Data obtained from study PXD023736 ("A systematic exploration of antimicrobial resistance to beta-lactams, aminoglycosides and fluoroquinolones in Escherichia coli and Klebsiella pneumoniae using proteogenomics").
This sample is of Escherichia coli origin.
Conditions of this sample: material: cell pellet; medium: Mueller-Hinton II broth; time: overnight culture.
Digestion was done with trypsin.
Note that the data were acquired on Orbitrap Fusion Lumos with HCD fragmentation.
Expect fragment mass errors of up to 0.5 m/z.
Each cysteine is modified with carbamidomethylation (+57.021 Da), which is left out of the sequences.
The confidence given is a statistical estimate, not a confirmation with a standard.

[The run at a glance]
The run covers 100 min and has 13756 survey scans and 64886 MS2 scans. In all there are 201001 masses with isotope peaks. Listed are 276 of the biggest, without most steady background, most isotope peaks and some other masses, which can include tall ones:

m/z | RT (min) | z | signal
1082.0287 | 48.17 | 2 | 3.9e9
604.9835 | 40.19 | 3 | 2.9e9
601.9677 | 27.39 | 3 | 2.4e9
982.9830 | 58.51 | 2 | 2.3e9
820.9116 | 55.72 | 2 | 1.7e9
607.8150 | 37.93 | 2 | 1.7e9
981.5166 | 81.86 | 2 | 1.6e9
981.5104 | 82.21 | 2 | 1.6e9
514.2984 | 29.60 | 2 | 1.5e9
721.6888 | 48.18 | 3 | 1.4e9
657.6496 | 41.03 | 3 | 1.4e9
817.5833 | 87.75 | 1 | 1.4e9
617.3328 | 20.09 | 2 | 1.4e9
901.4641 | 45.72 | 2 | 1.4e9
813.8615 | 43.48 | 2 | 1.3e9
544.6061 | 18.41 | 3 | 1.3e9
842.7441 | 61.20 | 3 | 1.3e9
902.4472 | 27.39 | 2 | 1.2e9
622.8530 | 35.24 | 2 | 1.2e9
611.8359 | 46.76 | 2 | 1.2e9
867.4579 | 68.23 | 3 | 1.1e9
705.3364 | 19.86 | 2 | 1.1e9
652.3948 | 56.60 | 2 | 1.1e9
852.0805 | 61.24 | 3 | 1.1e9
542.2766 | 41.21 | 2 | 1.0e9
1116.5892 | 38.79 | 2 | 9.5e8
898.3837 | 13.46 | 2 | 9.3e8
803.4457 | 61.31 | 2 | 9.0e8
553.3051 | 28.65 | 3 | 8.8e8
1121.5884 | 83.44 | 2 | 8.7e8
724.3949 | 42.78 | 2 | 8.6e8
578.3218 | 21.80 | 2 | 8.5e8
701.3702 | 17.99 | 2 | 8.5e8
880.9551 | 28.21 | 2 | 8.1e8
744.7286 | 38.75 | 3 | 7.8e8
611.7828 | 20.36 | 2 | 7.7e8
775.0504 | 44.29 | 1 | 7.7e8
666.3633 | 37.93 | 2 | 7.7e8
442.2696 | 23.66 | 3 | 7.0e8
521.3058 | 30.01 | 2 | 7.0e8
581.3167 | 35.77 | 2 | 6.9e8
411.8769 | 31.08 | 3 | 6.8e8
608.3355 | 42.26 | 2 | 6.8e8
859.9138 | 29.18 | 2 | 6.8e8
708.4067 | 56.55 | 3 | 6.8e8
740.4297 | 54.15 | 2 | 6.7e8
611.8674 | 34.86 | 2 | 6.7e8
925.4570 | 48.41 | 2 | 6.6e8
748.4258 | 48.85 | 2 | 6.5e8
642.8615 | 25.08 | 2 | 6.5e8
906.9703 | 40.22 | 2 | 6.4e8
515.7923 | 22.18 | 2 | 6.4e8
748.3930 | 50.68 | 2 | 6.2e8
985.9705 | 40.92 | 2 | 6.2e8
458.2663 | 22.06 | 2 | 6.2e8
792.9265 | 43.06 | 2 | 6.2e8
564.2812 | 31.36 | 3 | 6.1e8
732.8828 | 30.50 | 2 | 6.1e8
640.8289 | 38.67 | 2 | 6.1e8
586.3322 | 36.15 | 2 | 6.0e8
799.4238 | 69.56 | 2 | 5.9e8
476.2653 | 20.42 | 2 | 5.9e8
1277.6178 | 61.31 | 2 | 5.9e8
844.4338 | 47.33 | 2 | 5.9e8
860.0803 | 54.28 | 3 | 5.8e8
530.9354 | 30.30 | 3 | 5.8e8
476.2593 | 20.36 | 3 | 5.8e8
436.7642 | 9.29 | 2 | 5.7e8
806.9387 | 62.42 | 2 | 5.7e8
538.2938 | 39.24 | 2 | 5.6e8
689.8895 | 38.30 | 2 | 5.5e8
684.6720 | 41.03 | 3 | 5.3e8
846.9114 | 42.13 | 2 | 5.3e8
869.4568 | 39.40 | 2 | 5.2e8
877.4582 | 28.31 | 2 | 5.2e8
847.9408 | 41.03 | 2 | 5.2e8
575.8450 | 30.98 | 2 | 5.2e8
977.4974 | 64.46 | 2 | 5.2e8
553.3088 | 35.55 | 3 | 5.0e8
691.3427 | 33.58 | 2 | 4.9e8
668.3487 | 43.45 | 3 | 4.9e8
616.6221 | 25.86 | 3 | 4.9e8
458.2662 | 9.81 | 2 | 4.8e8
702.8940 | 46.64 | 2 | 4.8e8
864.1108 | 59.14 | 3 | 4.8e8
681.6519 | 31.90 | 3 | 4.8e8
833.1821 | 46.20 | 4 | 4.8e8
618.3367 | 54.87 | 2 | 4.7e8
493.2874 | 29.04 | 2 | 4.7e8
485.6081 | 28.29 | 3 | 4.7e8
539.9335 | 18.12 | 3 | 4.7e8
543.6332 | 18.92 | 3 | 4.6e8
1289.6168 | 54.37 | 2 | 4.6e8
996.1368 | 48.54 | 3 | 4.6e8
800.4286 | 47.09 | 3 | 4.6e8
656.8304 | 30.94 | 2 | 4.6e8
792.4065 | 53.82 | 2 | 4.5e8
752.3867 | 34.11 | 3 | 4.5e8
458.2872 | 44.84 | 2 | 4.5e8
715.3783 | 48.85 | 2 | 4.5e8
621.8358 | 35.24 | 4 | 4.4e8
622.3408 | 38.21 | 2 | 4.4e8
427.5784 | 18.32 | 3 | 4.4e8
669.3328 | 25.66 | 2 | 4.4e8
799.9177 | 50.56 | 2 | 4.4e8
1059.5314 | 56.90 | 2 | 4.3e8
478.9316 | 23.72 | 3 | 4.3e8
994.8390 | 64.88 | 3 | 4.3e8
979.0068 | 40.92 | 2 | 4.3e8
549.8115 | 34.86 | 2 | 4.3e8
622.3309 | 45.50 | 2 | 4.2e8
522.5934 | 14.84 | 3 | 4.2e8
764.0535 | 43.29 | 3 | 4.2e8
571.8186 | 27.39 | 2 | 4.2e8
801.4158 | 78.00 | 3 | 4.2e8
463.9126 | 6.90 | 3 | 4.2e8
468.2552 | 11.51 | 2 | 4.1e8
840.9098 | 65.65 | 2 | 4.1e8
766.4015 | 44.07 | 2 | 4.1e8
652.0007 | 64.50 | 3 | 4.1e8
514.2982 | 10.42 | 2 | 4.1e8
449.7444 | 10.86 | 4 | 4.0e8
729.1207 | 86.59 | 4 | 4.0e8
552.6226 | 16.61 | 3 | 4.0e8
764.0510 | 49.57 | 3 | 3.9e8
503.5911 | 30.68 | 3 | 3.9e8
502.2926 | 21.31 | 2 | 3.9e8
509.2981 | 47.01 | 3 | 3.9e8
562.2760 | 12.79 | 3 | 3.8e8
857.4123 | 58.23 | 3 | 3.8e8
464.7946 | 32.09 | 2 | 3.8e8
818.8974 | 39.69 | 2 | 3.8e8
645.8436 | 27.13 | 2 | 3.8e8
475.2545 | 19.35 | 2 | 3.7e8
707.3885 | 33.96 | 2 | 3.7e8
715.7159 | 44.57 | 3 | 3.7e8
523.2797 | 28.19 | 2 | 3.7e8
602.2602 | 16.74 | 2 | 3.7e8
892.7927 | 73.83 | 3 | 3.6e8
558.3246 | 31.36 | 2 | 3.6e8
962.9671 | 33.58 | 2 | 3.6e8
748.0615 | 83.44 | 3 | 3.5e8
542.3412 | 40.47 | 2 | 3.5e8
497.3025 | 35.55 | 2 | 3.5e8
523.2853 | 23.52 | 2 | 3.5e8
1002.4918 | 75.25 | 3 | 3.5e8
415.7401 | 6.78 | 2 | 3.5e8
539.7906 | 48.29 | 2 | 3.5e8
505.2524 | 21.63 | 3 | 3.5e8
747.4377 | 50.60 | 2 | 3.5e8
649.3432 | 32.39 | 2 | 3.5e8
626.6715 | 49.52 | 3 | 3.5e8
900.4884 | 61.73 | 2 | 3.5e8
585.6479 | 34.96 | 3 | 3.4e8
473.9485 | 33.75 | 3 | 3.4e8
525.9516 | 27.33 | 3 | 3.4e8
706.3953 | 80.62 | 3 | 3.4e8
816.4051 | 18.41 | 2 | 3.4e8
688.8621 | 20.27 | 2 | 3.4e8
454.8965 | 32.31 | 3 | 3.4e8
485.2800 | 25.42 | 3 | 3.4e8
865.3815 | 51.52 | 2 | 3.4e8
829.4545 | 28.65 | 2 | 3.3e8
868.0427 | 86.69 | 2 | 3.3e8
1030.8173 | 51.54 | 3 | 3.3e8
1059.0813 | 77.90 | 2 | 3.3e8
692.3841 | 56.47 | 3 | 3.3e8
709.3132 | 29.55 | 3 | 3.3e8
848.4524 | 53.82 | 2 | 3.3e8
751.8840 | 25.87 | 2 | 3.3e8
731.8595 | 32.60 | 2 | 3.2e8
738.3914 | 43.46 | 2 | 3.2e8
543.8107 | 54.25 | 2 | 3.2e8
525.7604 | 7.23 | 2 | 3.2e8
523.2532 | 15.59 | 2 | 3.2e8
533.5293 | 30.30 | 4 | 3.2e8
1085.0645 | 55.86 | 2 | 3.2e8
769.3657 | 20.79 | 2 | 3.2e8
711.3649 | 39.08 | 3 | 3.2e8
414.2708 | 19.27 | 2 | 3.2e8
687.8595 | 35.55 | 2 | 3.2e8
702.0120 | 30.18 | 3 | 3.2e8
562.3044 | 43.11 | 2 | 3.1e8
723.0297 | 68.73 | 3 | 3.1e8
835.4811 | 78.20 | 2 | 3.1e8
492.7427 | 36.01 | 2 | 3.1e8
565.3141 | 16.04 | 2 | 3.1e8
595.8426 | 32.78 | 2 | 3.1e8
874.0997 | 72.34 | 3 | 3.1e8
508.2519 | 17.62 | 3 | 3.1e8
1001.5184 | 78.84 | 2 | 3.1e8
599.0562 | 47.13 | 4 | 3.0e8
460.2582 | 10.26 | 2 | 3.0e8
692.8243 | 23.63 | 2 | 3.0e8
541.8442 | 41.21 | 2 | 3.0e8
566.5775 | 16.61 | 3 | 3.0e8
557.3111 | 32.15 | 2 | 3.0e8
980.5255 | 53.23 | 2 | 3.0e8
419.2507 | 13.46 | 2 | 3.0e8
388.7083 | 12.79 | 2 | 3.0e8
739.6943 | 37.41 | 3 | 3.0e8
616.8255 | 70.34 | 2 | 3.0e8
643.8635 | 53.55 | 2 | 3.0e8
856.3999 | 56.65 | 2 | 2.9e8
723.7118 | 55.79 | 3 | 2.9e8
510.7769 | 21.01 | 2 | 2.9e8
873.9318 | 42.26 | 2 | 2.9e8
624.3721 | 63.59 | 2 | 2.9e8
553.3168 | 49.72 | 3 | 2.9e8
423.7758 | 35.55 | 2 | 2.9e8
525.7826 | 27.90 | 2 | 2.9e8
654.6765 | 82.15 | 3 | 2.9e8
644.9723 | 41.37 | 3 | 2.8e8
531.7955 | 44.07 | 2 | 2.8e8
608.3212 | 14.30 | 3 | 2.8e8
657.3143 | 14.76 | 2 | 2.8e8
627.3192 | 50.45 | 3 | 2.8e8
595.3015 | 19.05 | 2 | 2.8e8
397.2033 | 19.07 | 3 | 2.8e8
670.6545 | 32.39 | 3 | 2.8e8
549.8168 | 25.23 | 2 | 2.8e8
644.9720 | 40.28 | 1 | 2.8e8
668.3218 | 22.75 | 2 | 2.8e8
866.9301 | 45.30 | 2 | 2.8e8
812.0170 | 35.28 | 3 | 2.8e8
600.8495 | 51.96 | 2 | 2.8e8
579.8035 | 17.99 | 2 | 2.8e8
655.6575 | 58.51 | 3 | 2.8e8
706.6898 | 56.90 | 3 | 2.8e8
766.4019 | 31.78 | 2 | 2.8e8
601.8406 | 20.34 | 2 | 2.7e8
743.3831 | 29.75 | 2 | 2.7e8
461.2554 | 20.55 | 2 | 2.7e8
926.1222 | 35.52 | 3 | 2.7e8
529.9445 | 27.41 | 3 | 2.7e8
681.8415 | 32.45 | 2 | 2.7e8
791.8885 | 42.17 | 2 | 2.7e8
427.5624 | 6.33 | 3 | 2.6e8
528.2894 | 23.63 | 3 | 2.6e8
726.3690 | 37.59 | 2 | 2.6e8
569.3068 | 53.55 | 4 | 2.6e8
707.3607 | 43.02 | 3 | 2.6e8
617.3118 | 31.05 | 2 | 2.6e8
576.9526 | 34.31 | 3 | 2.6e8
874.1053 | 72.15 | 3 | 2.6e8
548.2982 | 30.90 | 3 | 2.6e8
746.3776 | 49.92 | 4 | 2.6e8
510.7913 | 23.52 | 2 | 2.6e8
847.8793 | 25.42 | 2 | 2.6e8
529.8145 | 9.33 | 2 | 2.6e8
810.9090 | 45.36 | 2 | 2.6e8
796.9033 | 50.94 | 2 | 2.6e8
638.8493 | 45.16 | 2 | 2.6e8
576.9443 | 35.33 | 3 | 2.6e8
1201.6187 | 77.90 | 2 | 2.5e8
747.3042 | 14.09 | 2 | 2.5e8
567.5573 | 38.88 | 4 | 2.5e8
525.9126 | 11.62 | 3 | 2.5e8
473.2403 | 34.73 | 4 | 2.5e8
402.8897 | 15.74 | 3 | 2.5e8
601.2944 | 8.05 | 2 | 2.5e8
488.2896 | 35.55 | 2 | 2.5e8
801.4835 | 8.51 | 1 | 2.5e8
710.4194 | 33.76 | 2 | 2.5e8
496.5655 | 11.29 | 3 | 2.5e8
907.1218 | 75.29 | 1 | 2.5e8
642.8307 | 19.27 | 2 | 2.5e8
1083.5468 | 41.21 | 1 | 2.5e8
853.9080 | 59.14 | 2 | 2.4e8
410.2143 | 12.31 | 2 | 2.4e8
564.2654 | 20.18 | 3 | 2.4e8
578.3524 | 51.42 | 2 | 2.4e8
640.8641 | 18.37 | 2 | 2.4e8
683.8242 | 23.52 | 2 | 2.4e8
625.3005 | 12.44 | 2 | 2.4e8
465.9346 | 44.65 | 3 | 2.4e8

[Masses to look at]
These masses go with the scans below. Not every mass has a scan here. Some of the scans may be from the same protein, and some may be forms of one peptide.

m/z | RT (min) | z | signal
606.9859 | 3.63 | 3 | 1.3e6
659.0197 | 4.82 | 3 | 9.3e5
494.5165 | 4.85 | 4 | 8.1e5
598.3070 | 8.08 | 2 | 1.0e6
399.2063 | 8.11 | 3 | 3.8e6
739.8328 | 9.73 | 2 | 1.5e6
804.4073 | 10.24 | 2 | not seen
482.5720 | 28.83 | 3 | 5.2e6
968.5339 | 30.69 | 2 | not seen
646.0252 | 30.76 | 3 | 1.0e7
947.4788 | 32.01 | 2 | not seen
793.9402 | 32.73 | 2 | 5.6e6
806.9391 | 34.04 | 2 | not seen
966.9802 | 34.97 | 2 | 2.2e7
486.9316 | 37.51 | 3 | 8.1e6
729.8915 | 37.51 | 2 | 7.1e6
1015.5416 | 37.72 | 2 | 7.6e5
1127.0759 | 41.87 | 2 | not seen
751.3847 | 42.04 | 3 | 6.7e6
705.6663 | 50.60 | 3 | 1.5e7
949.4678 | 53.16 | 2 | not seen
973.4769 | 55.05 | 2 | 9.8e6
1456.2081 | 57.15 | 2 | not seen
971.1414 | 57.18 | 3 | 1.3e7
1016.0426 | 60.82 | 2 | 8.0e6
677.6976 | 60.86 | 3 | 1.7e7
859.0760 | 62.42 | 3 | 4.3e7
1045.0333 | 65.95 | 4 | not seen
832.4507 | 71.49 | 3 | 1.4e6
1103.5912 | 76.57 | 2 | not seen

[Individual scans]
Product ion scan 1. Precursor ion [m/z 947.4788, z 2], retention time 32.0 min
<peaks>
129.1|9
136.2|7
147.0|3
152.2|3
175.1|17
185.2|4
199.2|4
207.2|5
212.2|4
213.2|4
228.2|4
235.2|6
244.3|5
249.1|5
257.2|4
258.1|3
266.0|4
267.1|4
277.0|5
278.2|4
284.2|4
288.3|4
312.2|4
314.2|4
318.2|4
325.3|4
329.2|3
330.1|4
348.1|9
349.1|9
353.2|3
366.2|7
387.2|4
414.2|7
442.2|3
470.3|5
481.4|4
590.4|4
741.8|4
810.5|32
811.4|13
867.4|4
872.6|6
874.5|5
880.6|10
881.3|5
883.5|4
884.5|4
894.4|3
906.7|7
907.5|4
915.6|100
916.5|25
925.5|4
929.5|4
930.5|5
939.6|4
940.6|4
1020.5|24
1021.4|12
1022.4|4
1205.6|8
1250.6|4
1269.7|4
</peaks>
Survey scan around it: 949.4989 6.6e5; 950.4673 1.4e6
Matched peaks: 175.1 = y1, 387.2 = y3, 874.5 = y7, 235.2 = b2, 349.1 = b3, 1020.5 = b9, 257.2 = y2-NH3, 207.2 = a2, 136.2 = immonium Y, 1021.4 = b9+i
Interpretation: AYNLTSVRDPNEM(ox)LVR, 90%
Protein: Ribosomal RNA small subunit methyltransferase G (rsmG, P0A6U7)

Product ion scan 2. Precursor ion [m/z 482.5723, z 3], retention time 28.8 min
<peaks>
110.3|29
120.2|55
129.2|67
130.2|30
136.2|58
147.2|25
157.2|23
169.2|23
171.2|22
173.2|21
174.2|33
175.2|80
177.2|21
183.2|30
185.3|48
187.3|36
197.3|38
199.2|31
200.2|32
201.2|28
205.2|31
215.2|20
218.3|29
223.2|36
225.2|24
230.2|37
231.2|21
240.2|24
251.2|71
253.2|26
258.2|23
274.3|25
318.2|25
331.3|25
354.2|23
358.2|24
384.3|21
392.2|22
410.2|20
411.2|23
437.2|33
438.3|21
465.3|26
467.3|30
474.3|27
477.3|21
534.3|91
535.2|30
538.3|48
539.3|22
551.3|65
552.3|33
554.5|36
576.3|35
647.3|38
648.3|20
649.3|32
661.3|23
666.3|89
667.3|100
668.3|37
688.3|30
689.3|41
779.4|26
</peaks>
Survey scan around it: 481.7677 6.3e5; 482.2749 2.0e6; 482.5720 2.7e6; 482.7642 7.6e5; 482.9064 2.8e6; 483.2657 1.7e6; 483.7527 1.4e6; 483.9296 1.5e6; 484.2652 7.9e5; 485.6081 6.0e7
Matched peaks: 175.2 = y1, 274.3 = y2, 437.2 = y3, 551.3 = y4, 666.3 = y5, 779.4 = y6, 251.2 = b2, 467.3 = b4, 538.3 = b5, 667.3 = b6, 223.2 = a2, 136.2 = immonium Y, 539.3 = b5+i, 668.3 = b6+i
Interpretation: HLSEAEIDNYVR, 99%
Protein: 7-methyl-GTP pyrophosphatase (yceF, P58626)

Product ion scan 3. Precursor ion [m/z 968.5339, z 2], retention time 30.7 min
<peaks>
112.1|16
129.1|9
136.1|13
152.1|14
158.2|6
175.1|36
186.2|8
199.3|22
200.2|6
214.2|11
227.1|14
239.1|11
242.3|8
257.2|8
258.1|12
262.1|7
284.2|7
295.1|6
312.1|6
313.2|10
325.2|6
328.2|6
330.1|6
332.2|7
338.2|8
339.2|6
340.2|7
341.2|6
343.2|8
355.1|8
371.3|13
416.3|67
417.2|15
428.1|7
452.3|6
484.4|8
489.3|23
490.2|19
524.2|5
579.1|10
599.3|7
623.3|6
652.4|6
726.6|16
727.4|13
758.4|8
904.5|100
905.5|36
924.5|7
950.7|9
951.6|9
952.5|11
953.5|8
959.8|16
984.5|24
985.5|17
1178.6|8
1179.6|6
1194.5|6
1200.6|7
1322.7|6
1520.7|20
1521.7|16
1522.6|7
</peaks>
Matched peaks: 175.1 = y1, 416.3 = y4, 758.4 = y7, 984.5 = y9, 727.4 = y13^2, 227.1 = b2, 355.1 = b4, 484.4 = b5, 952.5 = b9, 1178.6 = b11, 1520.7 = b14, 158.2 = y1-NH3, 257.2 = y2-NH3, 328.2 = y3-NH3, 1194.5 = y11-NH3, 1322.7 = y12-NH3, 338.2 = b4-NH3, 199.3 = a2, 924.5 = a9, 959.8 = p-H2O^2, 417.2 = y4+i, 953.5 = b9+i, 985.5 = y9+i, 1179.6 = b11+i, 1521.7 = b14+i
Interpretation: IIAGEIQARPEQVDAAVR, 90%
Protein: Protein YhgF (yhgF, P46837)

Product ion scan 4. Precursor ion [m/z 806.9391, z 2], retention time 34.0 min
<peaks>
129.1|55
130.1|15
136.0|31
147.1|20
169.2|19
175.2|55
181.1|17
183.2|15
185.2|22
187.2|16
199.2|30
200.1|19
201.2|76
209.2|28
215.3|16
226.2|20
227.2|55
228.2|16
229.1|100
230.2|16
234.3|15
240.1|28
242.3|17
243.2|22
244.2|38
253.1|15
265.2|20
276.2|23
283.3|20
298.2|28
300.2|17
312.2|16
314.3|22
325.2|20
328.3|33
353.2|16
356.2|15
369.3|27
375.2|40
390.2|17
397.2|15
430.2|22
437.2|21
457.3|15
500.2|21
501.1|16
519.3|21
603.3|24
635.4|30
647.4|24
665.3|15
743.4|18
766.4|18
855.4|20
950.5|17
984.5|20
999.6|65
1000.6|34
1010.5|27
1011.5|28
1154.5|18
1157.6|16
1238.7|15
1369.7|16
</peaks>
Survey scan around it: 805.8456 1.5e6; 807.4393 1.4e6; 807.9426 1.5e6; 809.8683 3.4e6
Matched peaks: 175.2 = y1, 375.2 = y3, 603.3 = y5, 1369.7 = y12, 244.2 = b2, 1010.5 = b9, 1238.7 = b11, 227.2 = b2-NH3
Interpretation: SRPTIIINDLDAER, 90%
Protein: Regulator of nucleoside diphosphate kinase (rnk, P0AFW6)

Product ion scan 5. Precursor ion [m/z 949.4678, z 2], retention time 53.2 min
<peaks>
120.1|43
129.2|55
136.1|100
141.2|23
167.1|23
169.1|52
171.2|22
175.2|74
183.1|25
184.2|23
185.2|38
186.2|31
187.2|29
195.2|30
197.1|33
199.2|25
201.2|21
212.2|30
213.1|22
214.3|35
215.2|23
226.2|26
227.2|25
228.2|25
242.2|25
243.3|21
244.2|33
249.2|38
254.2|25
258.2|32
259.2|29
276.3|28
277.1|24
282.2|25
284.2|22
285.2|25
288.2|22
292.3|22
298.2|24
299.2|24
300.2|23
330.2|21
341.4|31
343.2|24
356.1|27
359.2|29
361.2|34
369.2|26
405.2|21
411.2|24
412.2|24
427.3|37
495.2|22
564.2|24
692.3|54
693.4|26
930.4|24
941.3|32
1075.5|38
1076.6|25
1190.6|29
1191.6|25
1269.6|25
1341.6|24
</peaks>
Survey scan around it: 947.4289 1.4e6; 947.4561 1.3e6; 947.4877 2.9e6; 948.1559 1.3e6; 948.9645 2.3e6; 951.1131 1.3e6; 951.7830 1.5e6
Matched peaks: none
Interpretation: no confident match

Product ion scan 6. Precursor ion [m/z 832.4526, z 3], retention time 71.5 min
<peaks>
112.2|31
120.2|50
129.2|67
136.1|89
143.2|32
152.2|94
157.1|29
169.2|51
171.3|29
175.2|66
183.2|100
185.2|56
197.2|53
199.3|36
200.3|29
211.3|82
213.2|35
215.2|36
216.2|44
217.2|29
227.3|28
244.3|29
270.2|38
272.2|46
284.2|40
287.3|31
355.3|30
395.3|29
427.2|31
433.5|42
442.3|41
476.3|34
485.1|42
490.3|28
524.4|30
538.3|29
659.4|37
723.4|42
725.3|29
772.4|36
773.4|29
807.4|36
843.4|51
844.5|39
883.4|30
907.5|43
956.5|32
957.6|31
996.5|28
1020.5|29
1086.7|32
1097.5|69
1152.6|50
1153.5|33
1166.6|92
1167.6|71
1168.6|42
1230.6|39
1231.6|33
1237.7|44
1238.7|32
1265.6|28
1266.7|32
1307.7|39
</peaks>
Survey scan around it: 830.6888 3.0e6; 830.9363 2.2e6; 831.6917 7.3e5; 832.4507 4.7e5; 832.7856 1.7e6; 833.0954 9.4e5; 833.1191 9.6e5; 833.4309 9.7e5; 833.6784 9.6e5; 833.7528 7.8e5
Matched peaks: 175.2 = y1, 723.4 = y5, 907.5 = y7, 1020.5 = y8, 1230.6 = y10, 807.4 = y14^2, 883.4 = b8, 442.3 = b8^2, 996.5 = b9, 1152.6 = b11, 1265.6 = b12, 157.1 = y1-H2O, 270.2 = y2-H2O, 215.2 = a2, 272.2 = a3, 1153.5 = b11+i, 1231.6 = y10+i
Interpretation: LEGRDPNTLVGLPLIALCQM(ox)LR, 90%
Protein: 7-methyl-GTP pyrophosphatase (yceF, P58626)

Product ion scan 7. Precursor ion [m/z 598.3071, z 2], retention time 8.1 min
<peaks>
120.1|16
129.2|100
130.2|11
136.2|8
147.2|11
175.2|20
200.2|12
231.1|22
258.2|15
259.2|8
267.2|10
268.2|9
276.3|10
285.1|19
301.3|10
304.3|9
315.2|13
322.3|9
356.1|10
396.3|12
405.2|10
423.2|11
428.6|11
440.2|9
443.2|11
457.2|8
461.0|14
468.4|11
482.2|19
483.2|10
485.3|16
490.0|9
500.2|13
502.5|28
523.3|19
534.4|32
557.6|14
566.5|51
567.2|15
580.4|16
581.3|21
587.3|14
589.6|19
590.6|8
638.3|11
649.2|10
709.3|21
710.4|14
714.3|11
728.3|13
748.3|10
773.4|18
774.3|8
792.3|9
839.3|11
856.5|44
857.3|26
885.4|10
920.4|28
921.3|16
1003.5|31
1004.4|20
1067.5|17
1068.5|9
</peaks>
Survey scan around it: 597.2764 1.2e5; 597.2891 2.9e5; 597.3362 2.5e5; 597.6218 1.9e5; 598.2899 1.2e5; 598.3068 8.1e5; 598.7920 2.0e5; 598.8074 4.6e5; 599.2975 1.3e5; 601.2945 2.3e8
Matched peaks: 147.2 = y1, 440.2 = y3, 587.3 = y4, 773.4 = y6, 920.4 = y7, 461.0 = y7^2, 1067.5 = y8, 534.4 = y8^2, 276.3 = b2, 423.2 = b3, 129.2 = y1-H2O, 285.1 = y2-H2O, 258.2 = b2-H2O, 405.2 = b3-H2O, 589.6 = p-H2O^2, 120.1 = immonium F, 774.3 = y6+i, 921.3 = y7+i, 1068.5 = y8+i
Interpretation: KFFADM(ox)HRK, 99%
Protein: Oxygen-insensitive NAD(P)H nitroreductase (nfsB, P38489)

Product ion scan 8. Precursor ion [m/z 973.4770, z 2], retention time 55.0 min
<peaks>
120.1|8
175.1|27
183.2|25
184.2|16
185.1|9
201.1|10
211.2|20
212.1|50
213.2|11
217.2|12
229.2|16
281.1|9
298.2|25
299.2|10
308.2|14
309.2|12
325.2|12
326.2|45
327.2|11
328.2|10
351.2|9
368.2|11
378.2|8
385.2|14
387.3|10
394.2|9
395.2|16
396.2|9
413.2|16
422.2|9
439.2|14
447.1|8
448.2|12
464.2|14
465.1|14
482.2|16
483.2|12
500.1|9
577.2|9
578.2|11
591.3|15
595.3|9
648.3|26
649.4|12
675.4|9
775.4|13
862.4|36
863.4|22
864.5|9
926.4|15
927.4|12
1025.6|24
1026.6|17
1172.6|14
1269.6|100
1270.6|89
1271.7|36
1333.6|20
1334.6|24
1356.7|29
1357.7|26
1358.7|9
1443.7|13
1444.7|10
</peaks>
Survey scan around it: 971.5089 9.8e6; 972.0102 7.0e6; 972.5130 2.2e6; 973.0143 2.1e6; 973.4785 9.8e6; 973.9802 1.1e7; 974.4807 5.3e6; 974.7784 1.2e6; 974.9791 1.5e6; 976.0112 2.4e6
Matched peaks: 175.1 = y1, 387.3 = y3, 591.3 = y5, 926.4 = y8, 1333.6 = y11, 211.2 = b2, 325.2 = b3, 439.2 = b4, 308.2 = b3-NH3, 422.2 = b4-NH3, 595.3 = b6-H2O, 183.2 = a2, 120.1 = immonium F, 927.4 = y8+i
Interpretation: LPNNSSPFYSTM(ox)GFLVR, 90%
Protein: Thiosulfate-binding protein (cysP, P16700)

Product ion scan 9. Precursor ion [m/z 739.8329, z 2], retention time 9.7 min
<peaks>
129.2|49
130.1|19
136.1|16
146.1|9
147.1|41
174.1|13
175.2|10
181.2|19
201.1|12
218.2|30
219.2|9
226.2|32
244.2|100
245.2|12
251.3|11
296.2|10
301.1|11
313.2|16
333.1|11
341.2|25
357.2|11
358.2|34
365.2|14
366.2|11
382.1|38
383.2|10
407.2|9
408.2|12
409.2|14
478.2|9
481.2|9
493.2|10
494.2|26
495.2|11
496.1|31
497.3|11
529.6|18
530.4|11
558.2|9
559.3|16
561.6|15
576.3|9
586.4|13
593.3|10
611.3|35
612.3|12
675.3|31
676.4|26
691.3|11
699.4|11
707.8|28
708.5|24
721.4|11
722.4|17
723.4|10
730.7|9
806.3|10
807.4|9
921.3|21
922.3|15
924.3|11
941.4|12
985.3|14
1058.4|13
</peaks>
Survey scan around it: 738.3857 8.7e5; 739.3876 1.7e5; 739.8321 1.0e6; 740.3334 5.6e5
Matched peaks: 147.1 = y1, 218.2 = y2, 365.2 = y3, 985.3 = y8, 493.2 = y8^2, 244.2 = b2, 357.2 = b3, 494.2 = b4, 924.3 = b8, 129.2 = y1-H2O, 201.1 = y2-NH3, 226.2 = b2-H2O, 495.2 = b4+i
Interpretation: KDLHDDAEW(kyn)M(ox)AK, 90%
Protein: Oxygen-insensitive NAD(P)H nitroreductase (nfsB, P38489)

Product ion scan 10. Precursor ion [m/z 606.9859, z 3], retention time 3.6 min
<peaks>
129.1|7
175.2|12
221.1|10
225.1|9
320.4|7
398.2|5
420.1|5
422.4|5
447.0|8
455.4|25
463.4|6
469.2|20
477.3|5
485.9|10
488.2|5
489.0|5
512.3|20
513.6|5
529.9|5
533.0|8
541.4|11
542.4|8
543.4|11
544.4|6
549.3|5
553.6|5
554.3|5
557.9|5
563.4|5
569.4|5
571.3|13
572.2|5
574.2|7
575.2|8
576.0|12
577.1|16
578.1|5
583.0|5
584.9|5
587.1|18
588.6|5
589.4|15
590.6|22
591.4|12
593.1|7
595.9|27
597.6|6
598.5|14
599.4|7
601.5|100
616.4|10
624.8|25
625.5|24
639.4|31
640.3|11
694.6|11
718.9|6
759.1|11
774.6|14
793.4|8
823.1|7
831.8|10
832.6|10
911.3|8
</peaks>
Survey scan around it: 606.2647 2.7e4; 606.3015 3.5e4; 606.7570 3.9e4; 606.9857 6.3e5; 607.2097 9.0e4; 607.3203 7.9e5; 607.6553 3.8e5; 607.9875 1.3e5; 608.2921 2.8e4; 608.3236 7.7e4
Matched peaks: 175.2 = y1, 639.4 = y6, 320.4 = y6^2, 455.4 = y8^2, 624.8 = y11^2, 469.2 = y12^3, 571.3 = b6, 590.6 = b11^2, 774.6 = b15^2, 823.1 = b16^2, 554.3 = b6-NH3, 512.3 = y9^2 or y13^3, 572.2 = b6+i, 640.3 = y6+i
Interpretation: GGGNERPQNNRPAAKPR, 99%
Protein: Protein YhgF (yhgF, P46837)

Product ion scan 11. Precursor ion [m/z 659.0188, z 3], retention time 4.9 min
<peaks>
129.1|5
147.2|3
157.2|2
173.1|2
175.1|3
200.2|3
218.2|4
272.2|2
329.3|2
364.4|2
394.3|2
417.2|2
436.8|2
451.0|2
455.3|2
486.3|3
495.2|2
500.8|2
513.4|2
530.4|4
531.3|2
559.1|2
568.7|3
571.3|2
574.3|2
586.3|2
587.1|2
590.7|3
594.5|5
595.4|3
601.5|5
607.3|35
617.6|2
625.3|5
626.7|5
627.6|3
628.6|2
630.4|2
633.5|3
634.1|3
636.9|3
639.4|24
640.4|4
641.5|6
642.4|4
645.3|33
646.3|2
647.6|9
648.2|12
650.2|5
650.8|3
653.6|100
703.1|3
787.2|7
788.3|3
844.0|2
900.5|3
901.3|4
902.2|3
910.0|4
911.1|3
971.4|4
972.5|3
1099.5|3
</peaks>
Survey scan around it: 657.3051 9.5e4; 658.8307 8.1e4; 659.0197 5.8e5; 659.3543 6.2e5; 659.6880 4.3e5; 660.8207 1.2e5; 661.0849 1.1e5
Relative to scan 10, the neutral mass is about 156.10 Da heavier. The peaks in common include scan 10's y1, y6 and y8^2. Moved by the same mass, divided by the ion's charge: scan 10's y11^2 to 703.1 (y12^2 here).
Matched peaks: 175.1 = y1, 639.4 = y6, 455.3 = y8^2, 703.1 = y12^2, 910.0 = y17^2, 607.3 = y17^3, 571.3 = b6, 129.1 = a1, 640.4 = y6+i
Interpretation: RGGGNERPQNNRPAAKPR, 90%
Protein: Protein YhgF (yhgF, P46837)

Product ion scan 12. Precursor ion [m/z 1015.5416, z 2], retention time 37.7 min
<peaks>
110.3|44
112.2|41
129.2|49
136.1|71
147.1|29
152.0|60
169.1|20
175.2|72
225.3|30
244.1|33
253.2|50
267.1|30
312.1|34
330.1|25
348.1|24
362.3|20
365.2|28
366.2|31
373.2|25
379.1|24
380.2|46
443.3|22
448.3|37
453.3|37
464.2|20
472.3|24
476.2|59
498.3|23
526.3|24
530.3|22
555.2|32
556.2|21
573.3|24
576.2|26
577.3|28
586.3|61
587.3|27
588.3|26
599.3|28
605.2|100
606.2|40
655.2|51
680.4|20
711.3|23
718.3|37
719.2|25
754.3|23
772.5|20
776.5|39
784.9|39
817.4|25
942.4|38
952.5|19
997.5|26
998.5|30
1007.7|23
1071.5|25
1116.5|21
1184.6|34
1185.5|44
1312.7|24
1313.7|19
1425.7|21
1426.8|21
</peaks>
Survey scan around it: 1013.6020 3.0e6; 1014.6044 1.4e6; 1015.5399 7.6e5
Matched peaks: 175.2 = y1, 586.3 = y5, 942.4 = y8, 1071.5 = y9, 1184.6 = y10, 1312.7 = y11, 1425.7 = y12, 112.2 = b1, 476.2 = b4, 605.2 = b5, 718.3 = b6, 373.2 = y3-NH3, 577.3 = a5, 472.3 = y4-NH3 or y8^2, 110.3 = immonium H, 606.2 = b5+i, 1313.7 = y11+i
Interpretation: (pyro)-QVQHELKLENIEPVQSR, 98%
Protein: Ribosomal RNA small subunit methyltransferase G (rsmG, P0A6U7)

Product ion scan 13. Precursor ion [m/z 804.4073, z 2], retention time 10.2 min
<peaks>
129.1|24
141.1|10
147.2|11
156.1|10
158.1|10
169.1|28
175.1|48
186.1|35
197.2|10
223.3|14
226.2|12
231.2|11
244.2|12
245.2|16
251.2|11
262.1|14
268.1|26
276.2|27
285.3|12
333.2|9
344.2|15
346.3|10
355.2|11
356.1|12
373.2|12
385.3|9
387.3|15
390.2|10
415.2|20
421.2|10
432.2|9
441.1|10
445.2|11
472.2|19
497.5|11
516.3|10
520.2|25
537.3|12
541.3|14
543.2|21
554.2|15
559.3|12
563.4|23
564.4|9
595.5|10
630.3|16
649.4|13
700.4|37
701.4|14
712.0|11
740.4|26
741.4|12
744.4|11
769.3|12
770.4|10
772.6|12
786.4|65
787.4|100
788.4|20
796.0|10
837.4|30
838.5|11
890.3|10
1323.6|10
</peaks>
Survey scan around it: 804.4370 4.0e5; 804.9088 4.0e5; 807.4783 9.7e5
Matched peaks: 175.1 = y1, 563.4 = y5, 700.4 = y6, 837.4 = y7, 1323.6 = y11, 712.0 = y12^2, 186.1 = b2, 285.3 = b3, 169.1 = b2-NH3, 268.1 = b3-NH3, 890.3 = b8-H2O, 158.1 = a2 or y1-NH3, 564.4 = y5+i, 701.4 = y6+i, 838.5 = y7+i
Interpretation: GQVDENKHHGALFR, 90%
Protein: Endonuclease 8 (nei, Q8X9C6)

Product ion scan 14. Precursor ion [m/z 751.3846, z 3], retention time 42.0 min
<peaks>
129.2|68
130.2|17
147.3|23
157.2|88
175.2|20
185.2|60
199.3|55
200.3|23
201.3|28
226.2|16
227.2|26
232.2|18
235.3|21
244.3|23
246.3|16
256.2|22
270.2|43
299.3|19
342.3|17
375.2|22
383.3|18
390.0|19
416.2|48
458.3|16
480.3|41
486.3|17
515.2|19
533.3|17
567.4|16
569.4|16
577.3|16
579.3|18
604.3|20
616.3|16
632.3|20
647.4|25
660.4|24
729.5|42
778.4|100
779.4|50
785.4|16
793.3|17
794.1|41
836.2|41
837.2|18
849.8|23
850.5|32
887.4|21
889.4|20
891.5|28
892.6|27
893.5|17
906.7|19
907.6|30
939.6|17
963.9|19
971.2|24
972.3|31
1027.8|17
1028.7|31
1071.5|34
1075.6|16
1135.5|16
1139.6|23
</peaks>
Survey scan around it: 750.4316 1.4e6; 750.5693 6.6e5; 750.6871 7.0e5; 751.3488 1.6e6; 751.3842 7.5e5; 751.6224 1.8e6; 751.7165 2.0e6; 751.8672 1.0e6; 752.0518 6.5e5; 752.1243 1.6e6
Matched peaks: 147.3 = y1, 246.3 = y2, 383.3 = y3, 480.3 = y4, 567.4 = y5, 778.4 = y7, 390.0 = y7^2, 891.5 = y8, 1139.6 = y10, 185.2 = b2, 256.2 = b3, 887.4 = b8, 129.2 = y1-H2O, 157.2 = a2, 779.4 = y7+i
Interpretation: AIAEQCDVIITM(ox)LPNSPHVK, 99%
Protein: 2-hydroxy-3-oxopropionate reductase (garR, P0ABQ2)

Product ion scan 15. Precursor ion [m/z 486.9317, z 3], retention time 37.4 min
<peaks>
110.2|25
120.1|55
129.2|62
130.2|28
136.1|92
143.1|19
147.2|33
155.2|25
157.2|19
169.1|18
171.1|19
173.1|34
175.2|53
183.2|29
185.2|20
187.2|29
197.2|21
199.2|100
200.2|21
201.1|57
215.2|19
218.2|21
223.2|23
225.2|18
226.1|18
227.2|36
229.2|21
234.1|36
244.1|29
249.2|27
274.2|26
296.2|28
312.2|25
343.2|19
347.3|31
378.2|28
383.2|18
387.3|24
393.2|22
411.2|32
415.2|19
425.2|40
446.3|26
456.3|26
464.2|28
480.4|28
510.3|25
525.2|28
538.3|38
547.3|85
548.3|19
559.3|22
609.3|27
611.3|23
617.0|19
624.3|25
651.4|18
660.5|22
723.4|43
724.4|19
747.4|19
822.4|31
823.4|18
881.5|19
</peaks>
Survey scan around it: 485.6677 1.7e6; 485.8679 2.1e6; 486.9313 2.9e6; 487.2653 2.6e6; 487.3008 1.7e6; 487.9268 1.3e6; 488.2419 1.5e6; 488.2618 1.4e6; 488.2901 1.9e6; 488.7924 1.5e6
Matched peaks: 147.2 = y1, 218.2 = y2, 378.2 = y3, 525.2 = y4, 624.3 = y5, 723.4 = y6, 822.4 = y7, 480.4 = y8^2, 559.3 = y10^2, 617.0 = y11^2, 227.2 = b2, 129.2 = y1-H2O, 201.1 = y2-NH3, 199.2 = a2, 120.1 = immonium F, 724.4 = y6+i, 823.4 = y7+i
Interpretation: ILDASHVVVFCAK, 99%
Protein: a variant or close relative of Oxygen-insensitive NAD(P)H nitroreductase (nfsB, P38489)

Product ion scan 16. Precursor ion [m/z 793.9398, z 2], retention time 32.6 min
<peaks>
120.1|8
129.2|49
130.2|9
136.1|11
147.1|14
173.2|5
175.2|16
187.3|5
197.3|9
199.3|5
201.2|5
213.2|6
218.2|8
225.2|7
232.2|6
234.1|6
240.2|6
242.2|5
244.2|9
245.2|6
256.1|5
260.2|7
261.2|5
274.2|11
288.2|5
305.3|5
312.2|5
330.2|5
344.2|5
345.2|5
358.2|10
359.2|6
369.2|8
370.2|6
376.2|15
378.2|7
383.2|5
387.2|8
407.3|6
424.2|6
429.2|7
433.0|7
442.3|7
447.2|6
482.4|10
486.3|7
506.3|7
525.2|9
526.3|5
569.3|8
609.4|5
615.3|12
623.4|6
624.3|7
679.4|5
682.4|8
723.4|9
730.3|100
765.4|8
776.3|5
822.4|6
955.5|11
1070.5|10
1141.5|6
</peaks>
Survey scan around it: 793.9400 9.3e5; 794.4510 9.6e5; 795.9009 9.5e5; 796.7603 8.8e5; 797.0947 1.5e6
Compared with scan 15, the neutral mass is about 128.09 Da heavier. Recurring here: scan 15's y1, y2, y3, y4, y5, y6 and y7.
Matched peaks: 147.1 = y1, 218.2 = y2, 378.2 = y3, 525.2 = y4, 624.3 = y5, 723.4 = y6, 822.4 = y7, 730.3 = y13^2, 242.2 = b2, 765.4 = b7, 482.4 = b9^2, 129.2 = y1-H2O, 201.2 = y2-NH3, 225.2 = b2-NH3, 442.3 = a4, 120.1 = immonium F
Interpretation: KILDASHVVVFCAK, 99%
Protein: a variant or close relative of Oxygen-insensitive NAD(P)H nitroreductase (nfsB, P38489)

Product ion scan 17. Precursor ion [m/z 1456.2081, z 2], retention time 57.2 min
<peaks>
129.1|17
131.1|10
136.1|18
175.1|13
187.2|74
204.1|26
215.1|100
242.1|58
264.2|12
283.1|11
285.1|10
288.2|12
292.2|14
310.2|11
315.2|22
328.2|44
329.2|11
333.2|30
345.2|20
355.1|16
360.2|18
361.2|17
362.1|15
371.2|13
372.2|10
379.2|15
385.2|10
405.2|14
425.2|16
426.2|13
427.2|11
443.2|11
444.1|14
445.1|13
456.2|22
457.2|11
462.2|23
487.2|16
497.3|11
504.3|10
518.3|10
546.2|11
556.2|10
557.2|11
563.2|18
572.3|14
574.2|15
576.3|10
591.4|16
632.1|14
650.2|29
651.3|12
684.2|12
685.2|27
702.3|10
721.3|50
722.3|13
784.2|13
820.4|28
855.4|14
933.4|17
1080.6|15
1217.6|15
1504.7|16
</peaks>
Matched peaks: 204.1 = y2, 333.2 = y3, 462.2 = y4, 563.2 = y5, 650.2 = y6, 721.3 = y7, 820.4 = y8, 933.4 = y9, 1080.6 = y10, 1217.6 = y11, 215.1 = b2, 328.2 = b3, 456.2 = b4, 129.1 = y1-H2O, 315.2 = y3-H2O, 546.2 = y5-NH3, 310.2 = b3-H2O, 187.2 = a2, 591.4 = a5, 1504.7 = y13 or b14, 136.1 = immonium Y, 651.3 = y6+i, 722.3 = y7+i
Interpretation: TLLQYSPSSTNSQPW(kyn)HFIVASTEEGK, 85%; anything else, 15%
Protein: Oxygen-insensitive NAD(P)H nitroreductase (nfsB, P38489)

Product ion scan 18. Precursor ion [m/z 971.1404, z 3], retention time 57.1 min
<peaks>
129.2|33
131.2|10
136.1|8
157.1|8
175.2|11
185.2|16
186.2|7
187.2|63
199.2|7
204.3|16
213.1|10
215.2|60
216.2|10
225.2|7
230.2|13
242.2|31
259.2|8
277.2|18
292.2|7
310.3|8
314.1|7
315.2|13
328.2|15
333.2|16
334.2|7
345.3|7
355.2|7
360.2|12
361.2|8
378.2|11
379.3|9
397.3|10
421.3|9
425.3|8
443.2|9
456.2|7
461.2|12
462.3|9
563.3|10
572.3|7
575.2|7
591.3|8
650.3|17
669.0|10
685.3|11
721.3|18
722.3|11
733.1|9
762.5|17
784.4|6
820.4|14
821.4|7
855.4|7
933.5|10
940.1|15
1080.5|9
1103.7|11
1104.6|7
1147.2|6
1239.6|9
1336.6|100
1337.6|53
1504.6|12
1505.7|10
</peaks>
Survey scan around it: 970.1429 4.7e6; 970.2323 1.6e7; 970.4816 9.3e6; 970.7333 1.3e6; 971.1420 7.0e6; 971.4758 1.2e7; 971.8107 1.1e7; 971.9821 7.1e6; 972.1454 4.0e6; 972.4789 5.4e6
Same neutral mass as scan 17, at another charge and at about the same time. The peaks in common include scan 17's y2, y3, y5, y6, y7, y8, y9 and y10.
Matched peaks: 204.3 = y2, 333.2 = y3, 563.3 = y5, 650.3 = y6, 721.3 = y7, 820.4 = y8, 933.5 = y9, 1080.5 = y10, 1103.7 = y20^2, 1147.2 = y21^2, 215.2 = b2, 328.2 = b3, 456.2 = b4, 129.2 = y1-H2O, 315.2 = y3-H2O, 187.2 = a2, 591.3 = a5, 1504.6 = y13 or b14, 136.1 = immonium Y, 722.3 = y7+i, 821.4 = y8+i
Interpretation: TLLQYSPSSTNSQPW(kyn)HFIVASTEEGK, 85%; anything else, 15%
Protein: Oxygen-insensitive NAD(P)H nitroreductase (nfsB, P38489)

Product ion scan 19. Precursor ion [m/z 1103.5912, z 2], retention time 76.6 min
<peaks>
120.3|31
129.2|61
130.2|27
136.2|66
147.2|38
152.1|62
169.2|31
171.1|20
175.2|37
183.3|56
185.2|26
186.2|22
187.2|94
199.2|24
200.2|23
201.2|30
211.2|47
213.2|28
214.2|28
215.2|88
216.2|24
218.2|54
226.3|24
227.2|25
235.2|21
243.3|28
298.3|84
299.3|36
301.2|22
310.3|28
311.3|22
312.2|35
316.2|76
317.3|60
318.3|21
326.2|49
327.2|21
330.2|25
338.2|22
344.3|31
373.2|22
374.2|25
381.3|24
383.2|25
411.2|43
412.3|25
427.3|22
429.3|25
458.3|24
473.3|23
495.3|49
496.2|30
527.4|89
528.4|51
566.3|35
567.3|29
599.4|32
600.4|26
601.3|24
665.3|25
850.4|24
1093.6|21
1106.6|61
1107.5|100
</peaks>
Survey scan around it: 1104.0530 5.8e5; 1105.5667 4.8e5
Matched peaks: none
Interpretation: no confident match

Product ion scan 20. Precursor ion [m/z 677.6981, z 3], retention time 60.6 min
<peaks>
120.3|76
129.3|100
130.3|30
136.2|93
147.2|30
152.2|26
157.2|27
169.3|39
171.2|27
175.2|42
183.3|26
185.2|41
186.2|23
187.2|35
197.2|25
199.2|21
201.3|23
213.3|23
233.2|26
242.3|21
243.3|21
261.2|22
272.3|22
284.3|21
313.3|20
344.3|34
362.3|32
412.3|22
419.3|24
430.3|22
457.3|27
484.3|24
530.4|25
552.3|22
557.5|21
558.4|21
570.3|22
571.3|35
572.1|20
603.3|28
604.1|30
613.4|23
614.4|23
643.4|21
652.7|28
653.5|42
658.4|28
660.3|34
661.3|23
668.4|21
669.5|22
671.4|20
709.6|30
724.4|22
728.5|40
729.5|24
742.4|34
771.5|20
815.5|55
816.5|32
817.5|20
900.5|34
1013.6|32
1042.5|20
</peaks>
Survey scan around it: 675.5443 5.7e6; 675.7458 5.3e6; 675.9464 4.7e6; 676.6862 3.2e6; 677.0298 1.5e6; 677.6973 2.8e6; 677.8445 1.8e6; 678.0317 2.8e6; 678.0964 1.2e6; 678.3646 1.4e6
Matched peaks: 147.2 = y1, 430.3 = y4, 671.4 = y6, 728.5 = y7, 815.5 = y8, 742.4 = b6, 552.3 = b9^2, 652.7 = b11^2, 412.3 = y4-H2O, 653.5 = y6-H2O, 724.4 = b6-H2O, 643.4 = b11-H2O^2, 613.4 = a5, 120.3 = immonium F, 136.2 = immonium Y, 729.5 = y7+i, 816.5 = y8+i
Interpretation: KYDFSTPYTISGIQALVK, 90%
Protein: L-cystine-binding protein TcyJ (tcyJ, P0AEM9)

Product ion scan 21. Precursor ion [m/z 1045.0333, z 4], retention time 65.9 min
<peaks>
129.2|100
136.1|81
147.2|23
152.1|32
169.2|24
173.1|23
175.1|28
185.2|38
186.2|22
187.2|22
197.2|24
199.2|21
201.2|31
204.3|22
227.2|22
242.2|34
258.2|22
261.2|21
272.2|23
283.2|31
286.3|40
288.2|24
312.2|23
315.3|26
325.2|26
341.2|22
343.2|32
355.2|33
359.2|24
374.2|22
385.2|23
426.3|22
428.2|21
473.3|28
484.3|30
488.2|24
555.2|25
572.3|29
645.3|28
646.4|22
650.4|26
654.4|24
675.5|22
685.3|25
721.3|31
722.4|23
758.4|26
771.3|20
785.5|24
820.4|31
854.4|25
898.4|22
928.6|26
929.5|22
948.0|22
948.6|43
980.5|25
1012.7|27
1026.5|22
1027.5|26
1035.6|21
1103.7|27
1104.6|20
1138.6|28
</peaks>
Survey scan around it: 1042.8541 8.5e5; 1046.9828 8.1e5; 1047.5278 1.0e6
Matched peaks: 147.2 = y1, 204.3 = y2, 650.4 = y6, 721.3 = y7, 820.4 = y8, 1103.7 = y20^2, 242.2 = b2, 343.2 = b3, 1138.6 = b10, 129.2 = y1-H2O, 325.2 = b3-H2O, 315.3 = a3, 136.1 = immonium Y
Interpretation: KLTPEQAEQIKTLLQYSPSSTNSQPW(kyn)HFIVASTEEGK, 30%; anything else, 70%
Protein: Oxygen-insensitive NAD(P)H nitroreductase (nfsB, P38489), if the peptide is right

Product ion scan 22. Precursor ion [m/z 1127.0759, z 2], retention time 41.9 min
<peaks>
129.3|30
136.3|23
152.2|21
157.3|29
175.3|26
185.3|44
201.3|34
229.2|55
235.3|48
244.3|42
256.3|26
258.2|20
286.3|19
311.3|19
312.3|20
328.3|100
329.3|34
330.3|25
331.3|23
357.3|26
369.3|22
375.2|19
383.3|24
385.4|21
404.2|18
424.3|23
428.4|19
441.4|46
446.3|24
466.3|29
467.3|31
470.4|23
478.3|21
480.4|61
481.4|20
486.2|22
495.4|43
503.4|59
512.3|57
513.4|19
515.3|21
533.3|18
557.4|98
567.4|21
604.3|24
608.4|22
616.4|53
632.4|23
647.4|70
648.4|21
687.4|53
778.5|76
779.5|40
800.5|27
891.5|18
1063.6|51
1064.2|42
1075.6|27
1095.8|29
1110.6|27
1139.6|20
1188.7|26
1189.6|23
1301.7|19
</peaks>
Matched peaks: 383.3 = y3, 480.4 = y4, 567.4 = y5, 778.5 = y7, 891.5 = y8, 1139.6 = y10, 185.3 = b2, 256.3 = b3, 385.4 = b4, 129.3 = y1-H2O, 495.4 = b5-H2O, 157.3 = a2, 357.3 = a4, 481.4 = y4+i, 779.5 = y7+i
Interpretation: AIAEQCDVIITM(ox)LPNSPHVK with an M+1 precursor, 99%
Protein: 2-hydroxy-3-oxopropionate reductase (garR, P0ABQ2)

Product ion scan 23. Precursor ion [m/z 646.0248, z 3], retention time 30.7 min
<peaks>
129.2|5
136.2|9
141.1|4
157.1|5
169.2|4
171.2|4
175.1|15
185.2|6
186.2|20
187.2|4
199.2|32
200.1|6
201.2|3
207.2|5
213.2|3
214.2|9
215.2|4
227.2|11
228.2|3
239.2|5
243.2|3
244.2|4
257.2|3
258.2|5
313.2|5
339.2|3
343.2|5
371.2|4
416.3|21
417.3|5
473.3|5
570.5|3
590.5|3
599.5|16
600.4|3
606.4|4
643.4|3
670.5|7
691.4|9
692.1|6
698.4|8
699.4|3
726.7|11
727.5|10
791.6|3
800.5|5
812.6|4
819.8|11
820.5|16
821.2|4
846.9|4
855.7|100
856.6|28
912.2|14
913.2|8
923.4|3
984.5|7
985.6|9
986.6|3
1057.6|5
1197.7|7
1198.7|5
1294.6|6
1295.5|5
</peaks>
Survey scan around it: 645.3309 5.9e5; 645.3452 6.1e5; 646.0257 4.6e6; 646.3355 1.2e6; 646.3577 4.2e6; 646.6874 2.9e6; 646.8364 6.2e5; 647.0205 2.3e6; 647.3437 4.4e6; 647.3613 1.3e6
The same neutral mass as scan 3, at another charge and at about the same time. Recurring here: scan 3's b2, y1, y4 and y9.
Matched peaks: 175.1 = y1, 416.3 = y4, 984.5 = y9, 606.4 = y11^2, 670.5 = y12^2, 726.7 = y13^2, 791.6 = y14^2, 819.8 = y15^2, 855.7 = y16^2, 912.2 = y17^2, 227.2 = b2, 157.1 = y1-H2O, 199.2 = a2, 417.3 = y4+i
Interpretation: IIAGEIQARPEQVDAAVR, 99%
Protein: Protein YhgF (yhgF, P46837)

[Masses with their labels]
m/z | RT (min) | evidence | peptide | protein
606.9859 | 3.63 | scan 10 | GGGNERPQNNRPAAKPR | yhgF
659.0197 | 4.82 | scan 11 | RGGGNERPQNNRPAAKPR | yhgF
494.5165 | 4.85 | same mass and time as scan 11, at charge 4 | RGGGNERPQNNRPAAKPR | yhgF
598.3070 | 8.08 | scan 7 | KFFADM(ox)HRK | nfsB
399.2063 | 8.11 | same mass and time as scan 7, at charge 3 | KFFADM(ox)HRK | nfsB
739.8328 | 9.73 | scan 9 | KDLHDDAEW(kyn)M(ox)AK | nfsB
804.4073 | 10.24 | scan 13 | GQVDENKHHGALFR | nei
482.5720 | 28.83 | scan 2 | HLSEAEIDNYVR | yceF
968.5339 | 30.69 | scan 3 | IIAGEIQARPEQVDAAVR | yhgF
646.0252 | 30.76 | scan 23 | IIAGEIQARPEQVDAAVR | yhgF
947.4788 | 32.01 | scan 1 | AYNLTSVRDPNEM(ox)LVR | rsmG
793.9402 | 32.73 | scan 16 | KILDASHVVVFCAK | a variant or close relative of nfsB
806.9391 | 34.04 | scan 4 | SRPTIIINDLDAER | rnk
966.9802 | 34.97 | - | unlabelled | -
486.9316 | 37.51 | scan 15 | ILDASHVVVFCAK | a variant or close relative of nfsB
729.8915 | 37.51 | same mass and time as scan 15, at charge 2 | ILDASHVVVFCAK | a variant or close relative of nfsB
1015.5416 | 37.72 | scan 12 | (pyro)-QVQHELKLENIEPVQSR | rsmG
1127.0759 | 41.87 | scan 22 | AIAEQCDVIITM(ox)LPNSPHVK with an M+1 precursor | garR
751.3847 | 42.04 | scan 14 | AIAEQCDVIITM(ox)LPNSPHVK | garR
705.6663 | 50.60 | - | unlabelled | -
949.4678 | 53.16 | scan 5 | unlabelled | -
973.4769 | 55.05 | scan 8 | LPNNSSPFYSTM(ox)GFLVR | cysP
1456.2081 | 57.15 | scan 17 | TLLQYSPSSTNSQPW(kyn)HFIVASTEEGK | nfsB
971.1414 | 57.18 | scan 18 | TLLQYSPSSTNSQPW(kyn)HFIVASTEEGK | nfsB
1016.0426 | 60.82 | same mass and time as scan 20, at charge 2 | KYDFSTPYTISGIQALVK | tcyJ
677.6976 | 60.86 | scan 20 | KYDFSTPYTISGIQALVK | tcyJ
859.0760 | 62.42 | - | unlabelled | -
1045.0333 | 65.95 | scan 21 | KLTPEQAEQIKTLLQYSPSSTNSQPW(kyn)HFIVASTEEGK (only a guess) | nfsB, if the peptide is right
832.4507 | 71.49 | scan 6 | LEGRDPNTLVGLPLIALCQM(ox)LR | yceF
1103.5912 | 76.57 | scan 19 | unlabelled | -

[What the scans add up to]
- Scans 1 and 12: 2 peptides of Ribosomal RNA small subunit methyltransferase G (rsmG, P0A6U7). These scans cover residues 37-52 and 107-123 of its 207 residues.
- Scans 2 and 6: 2 peptides of 7-methyl-GTP pyrophosphatase (yceF, P58626). These scans cover residues 129-140 and 164-185 of its 194 residues.
- Scans 3, 10, 11 and 23: 3 peptides of Protein YhgF (yhgF, P46837). These scans cover residues 9-26 and 732-749 of its 773 residues.
- Scans 7, 9, 15, 16, 17 and 18: 5 peptides of Oxygen-insensitive NAD(P)H nitroreductase (nfsB, P38489) or of its close relatives. Scan 21 may belong here too.